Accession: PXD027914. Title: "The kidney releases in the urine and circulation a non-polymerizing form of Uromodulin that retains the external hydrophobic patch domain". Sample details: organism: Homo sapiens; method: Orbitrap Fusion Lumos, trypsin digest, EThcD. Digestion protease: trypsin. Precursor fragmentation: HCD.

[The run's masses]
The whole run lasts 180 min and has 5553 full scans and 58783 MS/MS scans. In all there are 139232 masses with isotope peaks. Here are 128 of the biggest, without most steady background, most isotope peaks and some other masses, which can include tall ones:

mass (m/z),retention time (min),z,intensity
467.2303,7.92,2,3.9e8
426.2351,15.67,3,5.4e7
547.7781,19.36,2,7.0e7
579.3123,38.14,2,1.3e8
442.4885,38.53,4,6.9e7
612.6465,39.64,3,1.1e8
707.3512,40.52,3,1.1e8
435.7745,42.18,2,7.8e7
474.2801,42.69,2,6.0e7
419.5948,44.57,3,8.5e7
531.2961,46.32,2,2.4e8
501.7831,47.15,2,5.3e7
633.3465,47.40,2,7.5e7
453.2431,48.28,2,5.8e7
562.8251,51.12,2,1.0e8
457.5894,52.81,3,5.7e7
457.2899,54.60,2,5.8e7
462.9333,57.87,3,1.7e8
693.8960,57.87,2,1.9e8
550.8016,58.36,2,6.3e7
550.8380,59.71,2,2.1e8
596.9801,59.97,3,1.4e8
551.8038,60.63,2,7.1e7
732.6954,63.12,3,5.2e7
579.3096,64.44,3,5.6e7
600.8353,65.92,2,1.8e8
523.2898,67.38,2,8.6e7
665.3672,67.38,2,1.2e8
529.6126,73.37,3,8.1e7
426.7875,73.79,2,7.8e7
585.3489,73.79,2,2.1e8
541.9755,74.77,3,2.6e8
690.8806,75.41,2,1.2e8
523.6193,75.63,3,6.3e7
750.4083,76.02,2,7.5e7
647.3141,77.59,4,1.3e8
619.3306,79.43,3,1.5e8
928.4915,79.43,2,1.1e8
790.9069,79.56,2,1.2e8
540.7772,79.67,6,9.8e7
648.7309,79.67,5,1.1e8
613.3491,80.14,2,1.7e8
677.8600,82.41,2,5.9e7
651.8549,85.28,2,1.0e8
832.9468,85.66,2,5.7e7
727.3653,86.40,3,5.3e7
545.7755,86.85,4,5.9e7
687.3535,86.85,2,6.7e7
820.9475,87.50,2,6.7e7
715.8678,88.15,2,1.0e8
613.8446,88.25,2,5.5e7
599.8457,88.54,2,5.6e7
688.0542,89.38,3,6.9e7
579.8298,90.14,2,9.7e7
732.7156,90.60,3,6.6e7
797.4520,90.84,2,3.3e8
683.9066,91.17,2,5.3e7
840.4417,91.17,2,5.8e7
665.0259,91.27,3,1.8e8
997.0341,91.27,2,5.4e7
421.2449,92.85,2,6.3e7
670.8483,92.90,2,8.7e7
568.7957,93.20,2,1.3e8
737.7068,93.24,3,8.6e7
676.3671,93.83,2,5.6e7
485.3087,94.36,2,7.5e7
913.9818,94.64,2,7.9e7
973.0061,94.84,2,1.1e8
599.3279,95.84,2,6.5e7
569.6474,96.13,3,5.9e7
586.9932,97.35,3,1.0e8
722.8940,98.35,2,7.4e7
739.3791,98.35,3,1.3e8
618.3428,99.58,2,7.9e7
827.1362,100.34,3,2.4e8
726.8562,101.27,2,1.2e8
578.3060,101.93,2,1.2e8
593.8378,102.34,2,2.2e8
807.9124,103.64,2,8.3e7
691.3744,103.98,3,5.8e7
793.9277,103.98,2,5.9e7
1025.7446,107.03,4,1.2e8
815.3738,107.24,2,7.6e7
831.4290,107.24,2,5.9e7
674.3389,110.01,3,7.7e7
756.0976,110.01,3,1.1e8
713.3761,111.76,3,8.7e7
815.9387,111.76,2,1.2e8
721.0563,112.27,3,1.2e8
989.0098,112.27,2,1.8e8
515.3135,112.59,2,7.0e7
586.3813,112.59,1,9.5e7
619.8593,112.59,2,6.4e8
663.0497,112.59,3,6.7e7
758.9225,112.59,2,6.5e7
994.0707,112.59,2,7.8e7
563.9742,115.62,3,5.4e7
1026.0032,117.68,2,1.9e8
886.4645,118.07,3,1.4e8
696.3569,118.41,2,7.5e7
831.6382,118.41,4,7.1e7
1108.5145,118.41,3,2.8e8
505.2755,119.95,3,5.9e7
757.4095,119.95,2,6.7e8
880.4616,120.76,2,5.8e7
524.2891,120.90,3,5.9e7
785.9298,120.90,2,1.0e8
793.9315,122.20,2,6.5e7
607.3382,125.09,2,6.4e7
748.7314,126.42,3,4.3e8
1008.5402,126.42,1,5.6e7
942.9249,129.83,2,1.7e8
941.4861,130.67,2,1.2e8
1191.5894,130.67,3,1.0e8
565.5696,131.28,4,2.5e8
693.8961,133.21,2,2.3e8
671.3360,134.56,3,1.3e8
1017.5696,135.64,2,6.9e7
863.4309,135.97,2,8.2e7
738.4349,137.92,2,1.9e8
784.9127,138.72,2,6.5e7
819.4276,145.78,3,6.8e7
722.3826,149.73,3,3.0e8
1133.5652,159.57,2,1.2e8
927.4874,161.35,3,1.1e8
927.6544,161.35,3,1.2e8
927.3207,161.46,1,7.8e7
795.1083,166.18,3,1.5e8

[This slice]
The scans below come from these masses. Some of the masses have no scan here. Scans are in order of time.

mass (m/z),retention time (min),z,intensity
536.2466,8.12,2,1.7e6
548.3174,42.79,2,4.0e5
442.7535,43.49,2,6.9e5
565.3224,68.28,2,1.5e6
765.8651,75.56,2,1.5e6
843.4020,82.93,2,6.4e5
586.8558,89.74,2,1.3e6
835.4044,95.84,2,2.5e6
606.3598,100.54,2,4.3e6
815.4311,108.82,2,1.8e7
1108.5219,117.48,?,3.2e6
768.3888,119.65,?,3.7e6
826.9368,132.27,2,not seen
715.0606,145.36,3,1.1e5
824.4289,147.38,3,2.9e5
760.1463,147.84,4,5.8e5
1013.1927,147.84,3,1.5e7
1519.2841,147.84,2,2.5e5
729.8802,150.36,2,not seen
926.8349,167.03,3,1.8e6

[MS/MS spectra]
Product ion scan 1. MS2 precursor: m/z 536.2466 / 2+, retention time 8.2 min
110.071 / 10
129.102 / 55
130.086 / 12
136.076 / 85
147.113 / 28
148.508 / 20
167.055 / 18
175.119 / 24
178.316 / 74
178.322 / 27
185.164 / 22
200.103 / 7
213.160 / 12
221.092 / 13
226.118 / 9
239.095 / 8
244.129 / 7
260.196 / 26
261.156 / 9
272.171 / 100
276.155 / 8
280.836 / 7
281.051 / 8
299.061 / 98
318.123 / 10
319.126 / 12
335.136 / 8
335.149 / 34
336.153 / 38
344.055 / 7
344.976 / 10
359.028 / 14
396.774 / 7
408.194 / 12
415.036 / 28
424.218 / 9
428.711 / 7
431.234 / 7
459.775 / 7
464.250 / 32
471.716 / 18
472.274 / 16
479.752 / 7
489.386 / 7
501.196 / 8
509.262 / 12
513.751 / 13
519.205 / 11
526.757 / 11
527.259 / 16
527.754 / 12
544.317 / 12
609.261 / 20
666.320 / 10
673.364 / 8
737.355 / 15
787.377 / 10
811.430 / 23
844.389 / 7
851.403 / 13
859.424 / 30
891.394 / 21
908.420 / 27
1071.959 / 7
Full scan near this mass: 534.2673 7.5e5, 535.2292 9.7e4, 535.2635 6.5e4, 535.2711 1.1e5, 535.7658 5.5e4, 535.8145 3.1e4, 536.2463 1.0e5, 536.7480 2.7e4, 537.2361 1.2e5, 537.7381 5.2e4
Putative IDs:
- YGNANQYNK, 99%
Matched peaks:
y1	147.113
y2	261.156
y3	424.218
y5	666.320
y6	737.355
y7	851.403
y8	908.420
b2	221.092
b3	335.136
y1-H2O	129.102
y1-NH3	130.086
y2-NH3	244.129
y8-NH3	891.394
imm(Y)	136.076

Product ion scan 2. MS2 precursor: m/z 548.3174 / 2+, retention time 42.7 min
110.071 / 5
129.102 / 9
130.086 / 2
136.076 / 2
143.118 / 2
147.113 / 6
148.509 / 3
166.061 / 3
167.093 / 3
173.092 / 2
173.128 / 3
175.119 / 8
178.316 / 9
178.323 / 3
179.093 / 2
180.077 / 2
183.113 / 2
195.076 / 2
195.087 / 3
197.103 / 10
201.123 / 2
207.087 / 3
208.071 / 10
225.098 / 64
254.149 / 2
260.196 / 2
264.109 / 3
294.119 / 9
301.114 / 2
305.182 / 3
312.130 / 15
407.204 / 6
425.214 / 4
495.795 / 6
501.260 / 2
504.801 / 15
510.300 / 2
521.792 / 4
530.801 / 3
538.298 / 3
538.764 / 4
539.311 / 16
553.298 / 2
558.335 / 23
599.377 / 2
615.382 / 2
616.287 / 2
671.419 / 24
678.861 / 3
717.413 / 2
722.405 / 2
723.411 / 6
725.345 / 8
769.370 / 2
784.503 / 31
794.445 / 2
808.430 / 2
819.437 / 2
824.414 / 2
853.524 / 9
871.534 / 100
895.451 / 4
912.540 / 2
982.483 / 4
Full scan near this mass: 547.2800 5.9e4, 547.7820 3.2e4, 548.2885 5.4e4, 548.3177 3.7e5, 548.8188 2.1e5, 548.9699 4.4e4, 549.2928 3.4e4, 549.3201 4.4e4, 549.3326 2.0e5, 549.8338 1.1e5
Putative IDs:
- SHSLLGNVIR, 99%
Matched peaks:
y1	175.119
y5	558.335
y6	671.419
y7	784.503
y8	871.534
y9^2+	504.801
b2	225.098
b3	312.130
b4	425.214
b5	538.298
b8	808.430
y8-H2O	853.524
y9-H2O^2+	495.795
b2-H2O	207.087
b3-H2O	294.119
b4-H2O	407.204
a2	197.103
a5	510.300
prec-H2O^2+	539.311
int. SL-CO	173.128
int. SL-H2O	183.113
int. SL	201.123
imm(H)	110.071

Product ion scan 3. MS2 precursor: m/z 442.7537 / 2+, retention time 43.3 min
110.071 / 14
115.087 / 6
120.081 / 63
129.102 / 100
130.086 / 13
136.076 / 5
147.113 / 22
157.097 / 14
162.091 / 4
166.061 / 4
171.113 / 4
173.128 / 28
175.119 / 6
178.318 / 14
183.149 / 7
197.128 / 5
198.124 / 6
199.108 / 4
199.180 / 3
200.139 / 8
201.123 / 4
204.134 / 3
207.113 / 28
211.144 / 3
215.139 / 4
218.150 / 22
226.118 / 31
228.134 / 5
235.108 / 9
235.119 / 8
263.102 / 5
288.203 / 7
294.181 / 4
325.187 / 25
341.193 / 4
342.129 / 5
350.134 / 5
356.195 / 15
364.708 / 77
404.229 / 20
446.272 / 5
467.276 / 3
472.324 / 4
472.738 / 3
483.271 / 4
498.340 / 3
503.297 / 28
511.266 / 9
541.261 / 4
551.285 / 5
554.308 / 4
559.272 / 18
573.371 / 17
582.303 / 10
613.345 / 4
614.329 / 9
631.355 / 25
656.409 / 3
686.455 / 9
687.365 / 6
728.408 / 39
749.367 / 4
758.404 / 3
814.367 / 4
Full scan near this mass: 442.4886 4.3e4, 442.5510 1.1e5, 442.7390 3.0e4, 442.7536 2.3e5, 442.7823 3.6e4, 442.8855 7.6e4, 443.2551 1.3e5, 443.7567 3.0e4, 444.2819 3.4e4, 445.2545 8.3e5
Putative IDs:
- GVPQVWAK, 95%
Matched peaks:
y1	147.113
y2	218.150
y3	404.229
y4	503.297
y5	631.355
y6	728.408
y6^2+	364.708
b2	157.097
y1-NH3	130.086
y2-H2O	200.139
y2-NH3	201.123
y5-NH3	614.329
y6-NH3^2+	356.195
a2	129.102
int. VP	197.128
int. PQ-CO	198.124
int. PQ	226.118
int. QV	228.134
int. VPQ	325.187
int. PQVW	511.266
int. PQVWA	582.303

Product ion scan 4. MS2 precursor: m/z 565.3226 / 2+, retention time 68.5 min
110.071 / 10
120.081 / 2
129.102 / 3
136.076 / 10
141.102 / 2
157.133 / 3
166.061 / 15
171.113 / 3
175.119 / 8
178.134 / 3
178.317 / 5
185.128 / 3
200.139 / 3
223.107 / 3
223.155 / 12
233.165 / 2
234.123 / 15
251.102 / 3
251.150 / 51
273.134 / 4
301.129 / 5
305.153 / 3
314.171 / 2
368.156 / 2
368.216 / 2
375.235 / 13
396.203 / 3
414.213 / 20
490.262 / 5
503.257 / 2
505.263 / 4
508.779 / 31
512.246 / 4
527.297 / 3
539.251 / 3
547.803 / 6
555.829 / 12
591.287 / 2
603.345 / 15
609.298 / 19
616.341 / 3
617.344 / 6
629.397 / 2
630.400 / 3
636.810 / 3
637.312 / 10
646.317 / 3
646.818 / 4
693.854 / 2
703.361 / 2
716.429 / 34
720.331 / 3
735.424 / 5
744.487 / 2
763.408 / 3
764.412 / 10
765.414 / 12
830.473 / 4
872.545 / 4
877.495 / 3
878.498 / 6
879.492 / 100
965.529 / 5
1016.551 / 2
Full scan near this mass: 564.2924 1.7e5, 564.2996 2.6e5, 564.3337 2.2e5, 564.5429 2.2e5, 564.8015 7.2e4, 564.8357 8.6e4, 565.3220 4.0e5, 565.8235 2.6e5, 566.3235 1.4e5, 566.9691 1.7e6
Putative IDs:
- LHYLLDLSR, 99%
Matched peaks:
y1	175.119
y3	375.235
y4	490.262
y5	603.345
y6	716.429
y7	879.492
y8	1016.551
y8^2+	508.779
b2	251.150
b3	414.213
b4	527.297
b3-H2O	396.203
a2	223.155
int. HY-CO	273.134
int. HY	301.129
int. YLLD	505.263
imm(H)	110.071
imm(Y)	136.076

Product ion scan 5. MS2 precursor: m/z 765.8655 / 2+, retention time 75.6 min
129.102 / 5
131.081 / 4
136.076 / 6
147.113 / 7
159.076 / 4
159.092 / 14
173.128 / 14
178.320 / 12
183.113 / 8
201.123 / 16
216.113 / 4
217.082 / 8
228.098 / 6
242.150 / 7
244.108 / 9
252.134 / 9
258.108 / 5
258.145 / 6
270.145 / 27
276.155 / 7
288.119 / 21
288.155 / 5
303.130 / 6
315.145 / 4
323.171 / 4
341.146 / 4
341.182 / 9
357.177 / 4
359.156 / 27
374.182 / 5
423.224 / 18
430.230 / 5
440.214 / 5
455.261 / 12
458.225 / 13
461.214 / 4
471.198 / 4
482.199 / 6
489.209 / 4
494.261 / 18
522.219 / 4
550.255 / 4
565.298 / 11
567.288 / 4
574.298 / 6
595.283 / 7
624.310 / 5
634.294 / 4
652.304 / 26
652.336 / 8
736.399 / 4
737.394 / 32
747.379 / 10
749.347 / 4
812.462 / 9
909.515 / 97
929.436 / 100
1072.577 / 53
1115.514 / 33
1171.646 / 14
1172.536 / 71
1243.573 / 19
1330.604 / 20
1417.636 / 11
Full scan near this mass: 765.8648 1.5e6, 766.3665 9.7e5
Putative IDs:
- LSSAGWYNSAAFEK, 99%
Matched peaks:
y1	147.113
y2	276.155
y3	423.224
y4	494.261
y5	565.298
y6	652.336
y8	929.436
y9	1115.514
y10	1172.536
y11	1243.573
y12	1330.604
y13	1417.636
b2	201.123
b3	288.155
y1-H2O	129.102
y2-H2O	258.145
y7-NH3	749.347
b2-H2O	183.113
b3-H2O	270.145
b4-H2O	341.182
a2	173.128
int. SA-CO	131.081
int. SA	159.076
int. GW-CO	216.113
int. GW	244.108
int. SSAG	303.130
int. AGW	315.145
imm(Y)	136.076
imm(W)	159.092
Further peaks fit a co-eluting peptide: TDAAVYPPQAVLER [z=2] - b2 217.082, b3 288.119, b4 359.156, b5 458.225, y7 812.462, y8 909.515, y9 1072.577, y10 1171.646

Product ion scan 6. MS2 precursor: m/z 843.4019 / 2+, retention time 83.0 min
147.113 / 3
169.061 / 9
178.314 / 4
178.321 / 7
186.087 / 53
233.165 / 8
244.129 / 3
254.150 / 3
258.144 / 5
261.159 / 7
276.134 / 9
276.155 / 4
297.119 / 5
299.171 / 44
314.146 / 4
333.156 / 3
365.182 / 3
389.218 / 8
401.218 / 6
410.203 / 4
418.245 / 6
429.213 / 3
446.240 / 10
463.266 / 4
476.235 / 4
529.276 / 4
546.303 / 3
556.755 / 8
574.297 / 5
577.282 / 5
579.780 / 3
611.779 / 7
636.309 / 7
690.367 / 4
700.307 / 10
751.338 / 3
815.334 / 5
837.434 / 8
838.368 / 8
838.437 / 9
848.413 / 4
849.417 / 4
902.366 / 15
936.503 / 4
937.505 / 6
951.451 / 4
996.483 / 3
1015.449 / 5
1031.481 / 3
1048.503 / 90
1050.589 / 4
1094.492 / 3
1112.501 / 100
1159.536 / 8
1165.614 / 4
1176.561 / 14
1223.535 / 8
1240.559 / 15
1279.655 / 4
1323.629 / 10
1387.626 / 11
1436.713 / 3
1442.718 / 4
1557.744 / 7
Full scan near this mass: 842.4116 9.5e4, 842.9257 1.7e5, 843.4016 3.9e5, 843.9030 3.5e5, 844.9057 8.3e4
Putative IDs:
- GQLFQPLSDNYTM(+15.99)R, 99%
Matched peaks:
y5	700.307
y6	815.334
y7	902.366
y8	1015.449
y9	1112.501
y9^2+	556.755
y10	1240.559
y11	1387.626
b2	186.087
b3	299.171
b4	446.240
b5	574.297
y5-CH4SO	636.309
y6-CH4SO	751.338
y7-CH4SO	838.368
y8-CH4SO	951.451
y9-CH4SO	1048.503
y9-H2O	1094.492
y10-CH4SO	1176.561
y10-NH3	1223.535
y10-H2O^2+	611.779
y11-CH4SO	1323.629
y12-CH4SO	1436.713
b2-NH3	169.061
b4-NH3	429.213
a4	418.245
a5	546.303
int. LF-CO	233.165
int. LF	261.159
int. FQ	276.134
int. QLF	389.218

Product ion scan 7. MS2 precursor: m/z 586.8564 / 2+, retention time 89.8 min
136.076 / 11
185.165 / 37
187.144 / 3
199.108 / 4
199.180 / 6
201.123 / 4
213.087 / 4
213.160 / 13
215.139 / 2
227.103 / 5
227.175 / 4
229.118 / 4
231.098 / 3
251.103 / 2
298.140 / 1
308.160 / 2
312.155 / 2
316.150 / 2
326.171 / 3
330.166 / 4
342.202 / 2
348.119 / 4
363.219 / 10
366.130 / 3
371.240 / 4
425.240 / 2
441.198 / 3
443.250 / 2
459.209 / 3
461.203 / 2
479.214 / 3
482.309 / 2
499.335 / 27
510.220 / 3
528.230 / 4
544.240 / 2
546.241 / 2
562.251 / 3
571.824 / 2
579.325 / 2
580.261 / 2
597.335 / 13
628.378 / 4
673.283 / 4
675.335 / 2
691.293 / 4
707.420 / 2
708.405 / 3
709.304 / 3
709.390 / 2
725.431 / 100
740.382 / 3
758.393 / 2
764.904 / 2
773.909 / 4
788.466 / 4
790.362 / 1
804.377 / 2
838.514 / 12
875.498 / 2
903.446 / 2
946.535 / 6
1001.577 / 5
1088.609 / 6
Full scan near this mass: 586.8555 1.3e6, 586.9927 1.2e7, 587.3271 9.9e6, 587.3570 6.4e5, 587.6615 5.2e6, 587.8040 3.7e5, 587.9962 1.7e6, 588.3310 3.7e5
Putative IDs:
- LLASPLFAAAAK, 90%
Matched peaks:
y8	788.466
y9	875.498
y10	946.535
b2	227.175
y2-NH3	201.123
a2	199.180

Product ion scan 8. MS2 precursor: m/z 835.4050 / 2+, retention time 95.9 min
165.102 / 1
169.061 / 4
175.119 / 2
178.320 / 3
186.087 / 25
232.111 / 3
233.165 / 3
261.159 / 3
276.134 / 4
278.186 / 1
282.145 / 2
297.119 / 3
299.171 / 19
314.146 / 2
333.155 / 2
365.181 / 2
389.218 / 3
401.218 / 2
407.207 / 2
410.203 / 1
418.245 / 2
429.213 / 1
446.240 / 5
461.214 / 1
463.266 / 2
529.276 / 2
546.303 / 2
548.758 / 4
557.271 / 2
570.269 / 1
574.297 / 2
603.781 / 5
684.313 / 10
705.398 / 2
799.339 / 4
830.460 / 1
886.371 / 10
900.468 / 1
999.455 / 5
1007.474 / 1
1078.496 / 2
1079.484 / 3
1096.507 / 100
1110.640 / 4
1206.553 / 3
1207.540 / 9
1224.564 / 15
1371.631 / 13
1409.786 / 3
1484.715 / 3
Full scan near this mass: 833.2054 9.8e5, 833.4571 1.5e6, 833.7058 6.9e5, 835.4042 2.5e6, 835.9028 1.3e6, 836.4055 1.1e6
Against scan 6, this peptide measures about 15.99 Da lighter. Shared peaks include that scan's b2, b3, b4 and b5. Shifted by that mass: scan 6's y5 to 684.313, y6 to 799.339, y7 to 886.371, y8 to 999.455, y9 to 1096.507.
Putative IDs:
- GQLFQPLSDNYTMR, 99%
Matched peaks:
y1	175.119
y3	407.207
y4	570.269
y5	684.313
y6	799.339
y7	886.371
y8	999.455
y9	1096.507
y9^2+	548.758
y10	1224.564
y11	1371.631
y12	1484.715
b2	186.087
b3	299.171
b4	446.240
b5	574.297
y9-H2O	1078.496
y9-NH3	1079.484
y10-H2O	1206.553
y10-NH3	1207.540
y10-H2O^2+	603.781
b2-NH3	169.061
b3-NH3	282.145
b4-NH3	429.213
b5-NH3	557.271
a4	418.245
a5	546.303
int. LF-CO	233.165
int. LF	261.159
int. FQ	276.134
int. QLF	389.218

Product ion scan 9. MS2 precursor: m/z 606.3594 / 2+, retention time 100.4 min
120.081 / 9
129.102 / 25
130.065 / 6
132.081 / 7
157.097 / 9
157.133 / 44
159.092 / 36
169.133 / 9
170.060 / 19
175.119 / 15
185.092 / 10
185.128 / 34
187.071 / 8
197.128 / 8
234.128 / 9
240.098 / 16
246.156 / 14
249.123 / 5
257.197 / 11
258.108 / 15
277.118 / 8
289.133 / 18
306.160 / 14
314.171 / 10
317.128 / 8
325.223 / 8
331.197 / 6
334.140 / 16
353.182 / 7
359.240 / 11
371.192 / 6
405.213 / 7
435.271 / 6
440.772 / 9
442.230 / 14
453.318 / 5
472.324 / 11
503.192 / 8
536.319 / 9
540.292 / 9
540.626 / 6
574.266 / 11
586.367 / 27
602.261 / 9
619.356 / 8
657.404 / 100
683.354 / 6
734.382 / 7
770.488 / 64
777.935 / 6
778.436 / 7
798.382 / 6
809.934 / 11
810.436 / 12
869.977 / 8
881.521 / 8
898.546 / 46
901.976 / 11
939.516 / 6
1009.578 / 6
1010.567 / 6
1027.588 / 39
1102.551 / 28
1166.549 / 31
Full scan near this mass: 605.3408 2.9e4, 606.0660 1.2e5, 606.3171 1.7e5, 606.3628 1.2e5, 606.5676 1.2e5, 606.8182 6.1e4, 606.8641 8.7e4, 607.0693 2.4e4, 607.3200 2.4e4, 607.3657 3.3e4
Putative IDs:
- ALEQIANLIAR, 99%
Matched peaks:
y1	175.119
y2	246.156
y3	359.240
y4	472.324
y5	586.367
y6	657.404
y7	770.488
y8	898.546
y9	1027.588
b2	185.128
b3	314.171
b4	442.230
y8-NH3	881.521
y9-H2O	1009.578
y9-NH3	1010.567
a2	157.133
int. EQ-H2O	240.098
int. EQ	258.108
int. LEQ-H2O	353.182
int. LEQ	371.192
Further peaks fit a co-eluting peptide: WFEGVPSPVKKPGDVDM(+15.99)TIFR [z=4] - y3 435.271, y4 536.319, y5 683.354, y6 798.382, y10 1166.549

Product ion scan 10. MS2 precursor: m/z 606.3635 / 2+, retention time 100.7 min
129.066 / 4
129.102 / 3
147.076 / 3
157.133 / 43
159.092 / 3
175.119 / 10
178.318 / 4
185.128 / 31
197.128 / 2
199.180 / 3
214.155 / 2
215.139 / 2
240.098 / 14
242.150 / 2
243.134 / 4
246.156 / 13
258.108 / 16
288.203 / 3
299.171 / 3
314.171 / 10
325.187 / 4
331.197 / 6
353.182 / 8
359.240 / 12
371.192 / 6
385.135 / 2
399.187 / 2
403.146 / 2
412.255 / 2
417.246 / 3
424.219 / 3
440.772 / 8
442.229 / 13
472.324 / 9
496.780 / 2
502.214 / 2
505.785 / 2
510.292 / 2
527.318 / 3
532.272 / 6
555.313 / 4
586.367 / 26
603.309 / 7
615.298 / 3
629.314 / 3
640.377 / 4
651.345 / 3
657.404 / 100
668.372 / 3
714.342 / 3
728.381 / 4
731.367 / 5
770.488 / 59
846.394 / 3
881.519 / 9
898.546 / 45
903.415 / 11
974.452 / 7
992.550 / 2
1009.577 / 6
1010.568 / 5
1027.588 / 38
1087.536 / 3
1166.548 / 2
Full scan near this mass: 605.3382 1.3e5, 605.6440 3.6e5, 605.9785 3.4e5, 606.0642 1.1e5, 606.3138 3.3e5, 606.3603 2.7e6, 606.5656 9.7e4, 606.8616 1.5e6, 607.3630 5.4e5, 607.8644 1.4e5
Same precursor as scan 9 and at about the same time. Shared peaks include scan 9's y2, y3, y4, y5, y6, y7, y8 and y9.
Putative IDs:
- ALEQIANLIAR, 90%
Matched peaks:
y1	175.119
y2	246.156
y3	359.240
y4	472.324
y5	586.367
y6	657.404
y7	770.488
y8	898.546
y9	1027.588
b2	185.128
b3	314.171
b4	442.229
b5	555.313
y6-NH3	640.377
y8-NH3	881.519
y9-H2O	1009.577
y9-NH3	1010.568
y9-NH3^2+	505.785
b4-H2O	424.219
a2	157.133
a5	527.318
int. QI-CO	214.155
int. LE-CO	215.139
int. EQ-H2O	240.098
int. QI	242.150
int. LE	243.134
int. EQ	258.108
int. IAN	299.171
int. LEQ-H2O	353.182
int. LEQ	371.192
int. IANL	412.255

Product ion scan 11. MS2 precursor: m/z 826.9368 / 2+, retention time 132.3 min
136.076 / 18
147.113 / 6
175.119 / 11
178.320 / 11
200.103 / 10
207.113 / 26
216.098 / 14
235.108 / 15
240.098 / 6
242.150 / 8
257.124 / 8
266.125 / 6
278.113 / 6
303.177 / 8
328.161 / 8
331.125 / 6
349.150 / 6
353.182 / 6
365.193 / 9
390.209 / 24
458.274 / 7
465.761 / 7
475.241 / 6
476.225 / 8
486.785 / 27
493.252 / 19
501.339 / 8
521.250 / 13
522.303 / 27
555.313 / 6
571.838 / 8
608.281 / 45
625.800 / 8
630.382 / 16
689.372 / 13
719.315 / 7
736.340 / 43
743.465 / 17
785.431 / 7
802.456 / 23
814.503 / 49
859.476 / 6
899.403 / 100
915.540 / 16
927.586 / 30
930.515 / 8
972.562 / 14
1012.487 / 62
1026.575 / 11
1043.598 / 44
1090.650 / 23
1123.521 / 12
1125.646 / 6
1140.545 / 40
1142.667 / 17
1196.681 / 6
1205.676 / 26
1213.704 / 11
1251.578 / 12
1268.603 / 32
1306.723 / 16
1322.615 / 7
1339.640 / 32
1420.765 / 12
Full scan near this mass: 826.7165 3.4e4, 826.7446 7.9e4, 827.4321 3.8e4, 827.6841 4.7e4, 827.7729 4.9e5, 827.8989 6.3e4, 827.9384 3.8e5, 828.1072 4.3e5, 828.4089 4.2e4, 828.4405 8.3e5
Putative IDs: none found
Seems to contain ions of: QVHQPVILGAVAQQLYQAM(+15.99)SQR [z=3] - y1 175.119, y2 303.177, b3 365.193, y3 390.209, b4 493.252, y5 608.281, b6 689.372, y6 736.340, b7 802.456, y7 899.403, b8 915.540, b9 972.562, y8 1012.487, b10 1043.598, y9 1140.545, b11 1142.667, b12 1213.704, y10 1268.603, y11 1339.640

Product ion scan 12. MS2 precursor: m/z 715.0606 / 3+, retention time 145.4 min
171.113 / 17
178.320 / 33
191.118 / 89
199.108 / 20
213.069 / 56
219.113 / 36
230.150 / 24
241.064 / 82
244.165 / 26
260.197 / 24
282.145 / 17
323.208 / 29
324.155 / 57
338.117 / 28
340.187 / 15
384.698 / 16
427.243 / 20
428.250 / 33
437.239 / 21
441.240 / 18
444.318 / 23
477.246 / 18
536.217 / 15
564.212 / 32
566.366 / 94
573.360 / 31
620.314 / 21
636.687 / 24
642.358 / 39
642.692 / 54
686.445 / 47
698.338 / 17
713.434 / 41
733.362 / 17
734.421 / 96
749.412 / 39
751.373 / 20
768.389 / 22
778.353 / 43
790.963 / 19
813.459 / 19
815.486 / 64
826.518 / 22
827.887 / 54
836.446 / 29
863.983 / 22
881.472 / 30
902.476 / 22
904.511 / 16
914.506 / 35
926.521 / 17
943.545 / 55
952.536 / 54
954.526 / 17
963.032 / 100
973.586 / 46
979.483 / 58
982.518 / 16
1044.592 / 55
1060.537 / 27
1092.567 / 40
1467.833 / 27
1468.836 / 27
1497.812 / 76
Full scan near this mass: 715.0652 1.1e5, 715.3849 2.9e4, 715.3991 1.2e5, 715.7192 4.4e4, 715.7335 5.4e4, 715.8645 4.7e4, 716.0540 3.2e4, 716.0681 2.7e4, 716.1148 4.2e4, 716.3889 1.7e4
Putative IDs:
- FAPTTKPQDLTQEIEALLK, 99%
Matched peaks:
y2	260.197
y4	444.318
y5	573.360
y6	686.445
y7	815.486
y8	943.545
y9	1044.592
y13	1497.812
y13^2+	749.412
y14^2+	813.459
y15^2+	863.983
y16^2+	914.506
y17^2+	963.032
y17^3+	642.358
b2	219.113
y8-NH3	926.521
y17-NH3^2+	954.526
a2	191.118
int. PTTK	428.250
y17^3+ 13C	642.692
Further peaks fit a co-eluting peptide: HLQDLGSLDLIVC(+57.02)GFMSHSSVSTTVR [z=4] - b7 751.373, y8 836.446, b9 979.483, y10 1060.537, b10 1092.567

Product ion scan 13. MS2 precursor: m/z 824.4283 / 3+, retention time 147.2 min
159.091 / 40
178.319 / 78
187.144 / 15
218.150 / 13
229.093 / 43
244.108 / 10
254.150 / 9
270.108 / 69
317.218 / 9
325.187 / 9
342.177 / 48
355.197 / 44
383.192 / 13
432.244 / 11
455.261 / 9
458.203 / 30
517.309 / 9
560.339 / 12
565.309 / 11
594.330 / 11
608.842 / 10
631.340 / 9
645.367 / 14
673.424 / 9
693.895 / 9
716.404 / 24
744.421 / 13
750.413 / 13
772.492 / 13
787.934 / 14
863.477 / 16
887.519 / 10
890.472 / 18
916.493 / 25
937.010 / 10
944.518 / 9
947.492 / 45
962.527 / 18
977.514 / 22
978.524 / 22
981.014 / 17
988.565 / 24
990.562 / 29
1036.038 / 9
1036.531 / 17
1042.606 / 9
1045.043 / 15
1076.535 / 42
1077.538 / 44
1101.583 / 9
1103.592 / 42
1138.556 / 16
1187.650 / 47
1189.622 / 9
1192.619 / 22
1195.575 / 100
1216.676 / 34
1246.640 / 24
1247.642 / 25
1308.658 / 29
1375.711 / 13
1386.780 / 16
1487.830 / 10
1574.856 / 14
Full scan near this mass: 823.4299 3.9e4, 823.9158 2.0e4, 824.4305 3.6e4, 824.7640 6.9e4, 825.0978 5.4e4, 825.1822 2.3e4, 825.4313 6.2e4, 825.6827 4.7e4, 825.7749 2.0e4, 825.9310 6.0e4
Putative IDs:
- GPDIQEWASTGLLDTDVLKDVAK, 99%
Matched peaks:
y2	218.150
y3	317.218
y4	432.244
y5	560.339
y6	673.424
y7	772.492
y8	887.519
y9	988.565
y10	1103.592
y11	1216.676
y11^2+	608.842
y13	1386.780
y13^2+	693.895
y14	1487.830
y14^2+	744.421
y15	1574.856
y15^2+	787.934
y17^2+	916.493
y18^2+	981.014
y19^2+	1045.043
y20^2+	1101.583
b3	270.108
b4	383.192
y19-H2O^2+	1036.038
y19-NH3^2+	1036.531
a4	355.197
imm(W)	159.091

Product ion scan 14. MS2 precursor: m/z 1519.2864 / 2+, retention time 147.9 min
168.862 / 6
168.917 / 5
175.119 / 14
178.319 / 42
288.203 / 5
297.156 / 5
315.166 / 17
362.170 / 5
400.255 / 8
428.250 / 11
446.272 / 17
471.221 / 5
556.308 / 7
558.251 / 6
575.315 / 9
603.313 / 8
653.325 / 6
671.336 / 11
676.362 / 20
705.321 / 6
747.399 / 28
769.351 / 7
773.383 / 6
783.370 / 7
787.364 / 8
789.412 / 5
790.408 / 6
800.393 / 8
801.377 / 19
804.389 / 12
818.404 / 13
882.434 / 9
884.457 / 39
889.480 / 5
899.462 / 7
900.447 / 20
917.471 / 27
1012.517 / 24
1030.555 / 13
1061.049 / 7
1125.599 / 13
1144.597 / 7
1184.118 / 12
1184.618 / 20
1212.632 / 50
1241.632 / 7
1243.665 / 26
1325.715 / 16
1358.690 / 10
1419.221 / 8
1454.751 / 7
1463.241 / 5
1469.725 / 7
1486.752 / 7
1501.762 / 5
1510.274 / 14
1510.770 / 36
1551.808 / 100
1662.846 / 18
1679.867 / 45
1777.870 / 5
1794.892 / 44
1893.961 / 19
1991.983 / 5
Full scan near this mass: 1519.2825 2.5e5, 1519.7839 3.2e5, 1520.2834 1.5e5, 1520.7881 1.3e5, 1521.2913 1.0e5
Putative IDs:
- ISNLQDFVLNVDQPEISLQHATESALR, 99%
Matched peaks:
y1	175.119
y2	288.203
y4	446.272
y5	575.315
y6	676.362
y7	747.399
y8	884.457
y9	1012.517
y10	1125.599
y11	1212.632
y12	1325.715
y13	1454.751
y14	1551.808
y15	1679.867
y16	1794.892
y17	1893.961
y19^2+	1061.049
y21^2+	1184.118
y22^2+	1241.632
y25^2+	1419.221
b3	315.166
b4	428.250
b5	556.308
b6	671.336
b7	818.404
b8	917.471
b9	1030.555
b10	1144.597
b11	1243.665
b12	1358.690
b13	1486.752
y15-NH3	1662.846
y16-NH3	1777.870
b3-H2O	297.156
b6-H2O	653.325
b7-H2O	800.393
b7-NH3	801.377
b8-H2O	899.462
b8-NH3	900.447
b13-NH3	1469.725
a4	400.255
a7	790.408
a8	889.480
prec-H2O^2+	1510.274
prec-NH3^2+	1510.770
int. DFV	362.170
int. NLQD	471.221
y21^2+ 13C	1184.618

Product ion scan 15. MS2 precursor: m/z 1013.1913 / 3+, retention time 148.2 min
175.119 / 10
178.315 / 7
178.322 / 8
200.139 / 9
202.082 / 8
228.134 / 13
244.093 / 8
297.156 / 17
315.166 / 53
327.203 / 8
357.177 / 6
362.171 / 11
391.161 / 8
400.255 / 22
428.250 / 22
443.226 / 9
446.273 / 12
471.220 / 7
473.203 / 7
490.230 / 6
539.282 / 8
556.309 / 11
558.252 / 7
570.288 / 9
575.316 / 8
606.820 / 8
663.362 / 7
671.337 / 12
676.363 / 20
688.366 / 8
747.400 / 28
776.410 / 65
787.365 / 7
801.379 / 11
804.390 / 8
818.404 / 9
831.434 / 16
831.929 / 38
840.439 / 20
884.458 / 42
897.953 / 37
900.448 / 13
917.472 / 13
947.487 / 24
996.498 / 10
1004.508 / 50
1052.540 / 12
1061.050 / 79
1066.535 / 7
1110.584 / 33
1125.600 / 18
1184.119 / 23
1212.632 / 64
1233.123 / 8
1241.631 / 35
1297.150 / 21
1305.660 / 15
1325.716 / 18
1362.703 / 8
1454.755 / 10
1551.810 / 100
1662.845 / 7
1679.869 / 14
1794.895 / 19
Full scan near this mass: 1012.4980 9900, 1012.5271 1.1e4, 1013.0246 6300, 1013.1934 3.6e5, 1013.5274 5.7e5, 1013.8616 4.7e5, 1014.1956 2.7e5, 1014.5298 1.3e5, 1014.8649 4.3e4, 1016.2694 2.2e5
Same neutral mass as scan 14, in a different charge state and at about the same time. Recurring here: scan 14's y12, y13, y14, y15, y16, y19^2+, y21^2+ and y22^2+.
Putative IDs:
- ISNLQDFVLNVDQPEISLQHATESALR, 99%
Matched peaks:
y1	175.119
y4	446.273
y5	575.316
y6	676.363
y7	747.400
y8	884.458
y10	1125.600
y11	1212.632
y11^2+	606.820
y12	1325.716
y12^2+	663.362
y13	1454.755
y14	1551.810
y14^2+	776.410
y15	1679.869
y15^2+	840.439
y16	1794.895
y16^2+	897.953
y17^2+	947.487
y18^2+	1004.508
y19^2+	1061.050
y20^2+	1110.584
y21^2+	1184.119
y22^2+	1241.631
y23^2+	1305.660
b3	315.166
b4	428.250
b5	556.309
b6	671.337
b7	818.404
b8	917.472
y15-NH3	1662.845
y15-H2O^2+	831.434
y15-NH3^2+	831.929
y19-NH3^2+	1052.540
y22-NH3^2+	1233.123
y23-NH3^2+	1297.150
b3-H2O	297.156
b5-NH3	539.282
b7-NH3	801.379
b8-NH3	900.448
a4	400.255
int. NL-CO	200.139
int. SN	202.082
int. NL	228.134
int. QD	244.093
int. VLN	327.203
int. LQD	357.177
int. DFV	362.171
int. QDF	391.161
int. SNLQ	443.226
int. NLQD	471.220
int. QDFV	490.230

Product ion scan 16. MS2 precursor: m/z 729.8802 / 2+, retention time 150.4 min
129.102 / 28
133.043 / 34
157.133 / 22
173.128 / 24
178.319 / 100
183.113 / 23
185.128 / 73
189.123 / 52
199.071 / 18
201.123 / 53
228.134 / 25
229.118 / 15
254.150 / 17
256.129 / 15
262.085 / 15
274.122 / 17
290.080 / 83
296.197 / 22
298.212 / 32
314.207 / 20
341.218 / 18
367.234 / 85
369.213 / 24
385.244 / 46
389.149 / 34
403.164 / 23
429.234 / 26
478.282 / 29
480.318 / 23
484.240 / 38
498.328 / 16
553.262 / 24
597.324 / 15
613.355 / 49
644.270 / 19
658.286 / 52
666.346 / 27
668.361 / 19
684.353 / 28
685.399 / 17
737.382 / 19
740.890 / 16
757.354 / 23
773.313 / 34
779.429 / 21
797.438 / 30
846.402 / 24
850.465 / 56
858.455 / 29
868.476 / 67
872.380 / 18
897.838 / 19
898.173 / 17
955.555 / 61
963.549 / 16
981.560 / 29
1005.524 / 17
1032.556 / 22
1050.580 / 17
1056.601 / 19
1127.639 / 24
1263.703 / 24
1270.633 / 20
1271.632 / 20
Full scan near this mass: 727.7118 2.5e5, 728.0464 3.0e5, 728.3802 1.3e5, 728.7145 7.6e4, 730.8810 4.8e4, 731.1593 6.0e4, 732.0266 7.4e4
Putative IDs:
- LALSIDPSALC(+57.02)EVA, 99%
Matched peaks:
y2	189.123
y8	846.402
b2	185.128
b3	298.212
b4	385.244
b5	498.328
b6	613.355
b8	797.438
b9	868.476
b10	981.560
b12	1270.633
b4-H2O	367.234
b5-H2O	480.318
b8-H2O	779.429
b9-H2O	850.465
b10-H2O	963.549
a2	157.133
int. PSA	256.129
int. LSI-H2O	296.197
int. LSI	314.207
int. PSAL	369.213
int. C(+57.02)EV	389.149
int. LC(+57.02)E	403.164
int. LSID	429.234
int. PSALC(+57.02)E	658.286
imm(C(cam))	133.043
b12 13C	1271.632

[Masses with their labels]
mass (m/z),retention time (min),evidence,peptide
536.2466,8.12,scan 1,YGNANQYNK
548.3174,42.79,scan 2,SHSLLGNVIR
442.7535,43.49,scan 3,GVPQVWAK
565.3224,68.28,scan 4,LHYLLDLSR
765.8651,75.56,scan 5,LSSAGWYNSAAFEK
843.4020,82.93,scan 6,GQLFQPLSDNYTM(+15.99)R
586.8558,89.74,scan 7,LLASPLFAAAAK
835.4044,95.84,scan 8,GQLFQPLSDNYTMR
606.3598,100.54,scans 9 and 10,ALEQIANLIAR
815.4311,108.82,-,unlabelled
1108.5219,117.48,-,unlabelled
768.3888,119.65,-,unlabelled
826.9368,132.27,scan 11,unlabelled
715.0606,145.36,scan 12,FAPTTKPQDLTQEIEALLK
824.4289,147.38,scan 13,GPDIQEWASTGLLDTDVLKDVAK
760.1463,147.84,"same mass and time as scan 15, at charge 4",ISNLQDFVLNVDQPEISLQHATESALR
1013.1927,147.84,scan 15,ISNLQDFVLNVDQPEISLQHATESALR
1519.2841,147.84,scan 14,ISNLQDFVLNVDQPEISLQHATESALR
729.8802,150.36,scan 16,LALSIDPSALC(+57.02)EVA
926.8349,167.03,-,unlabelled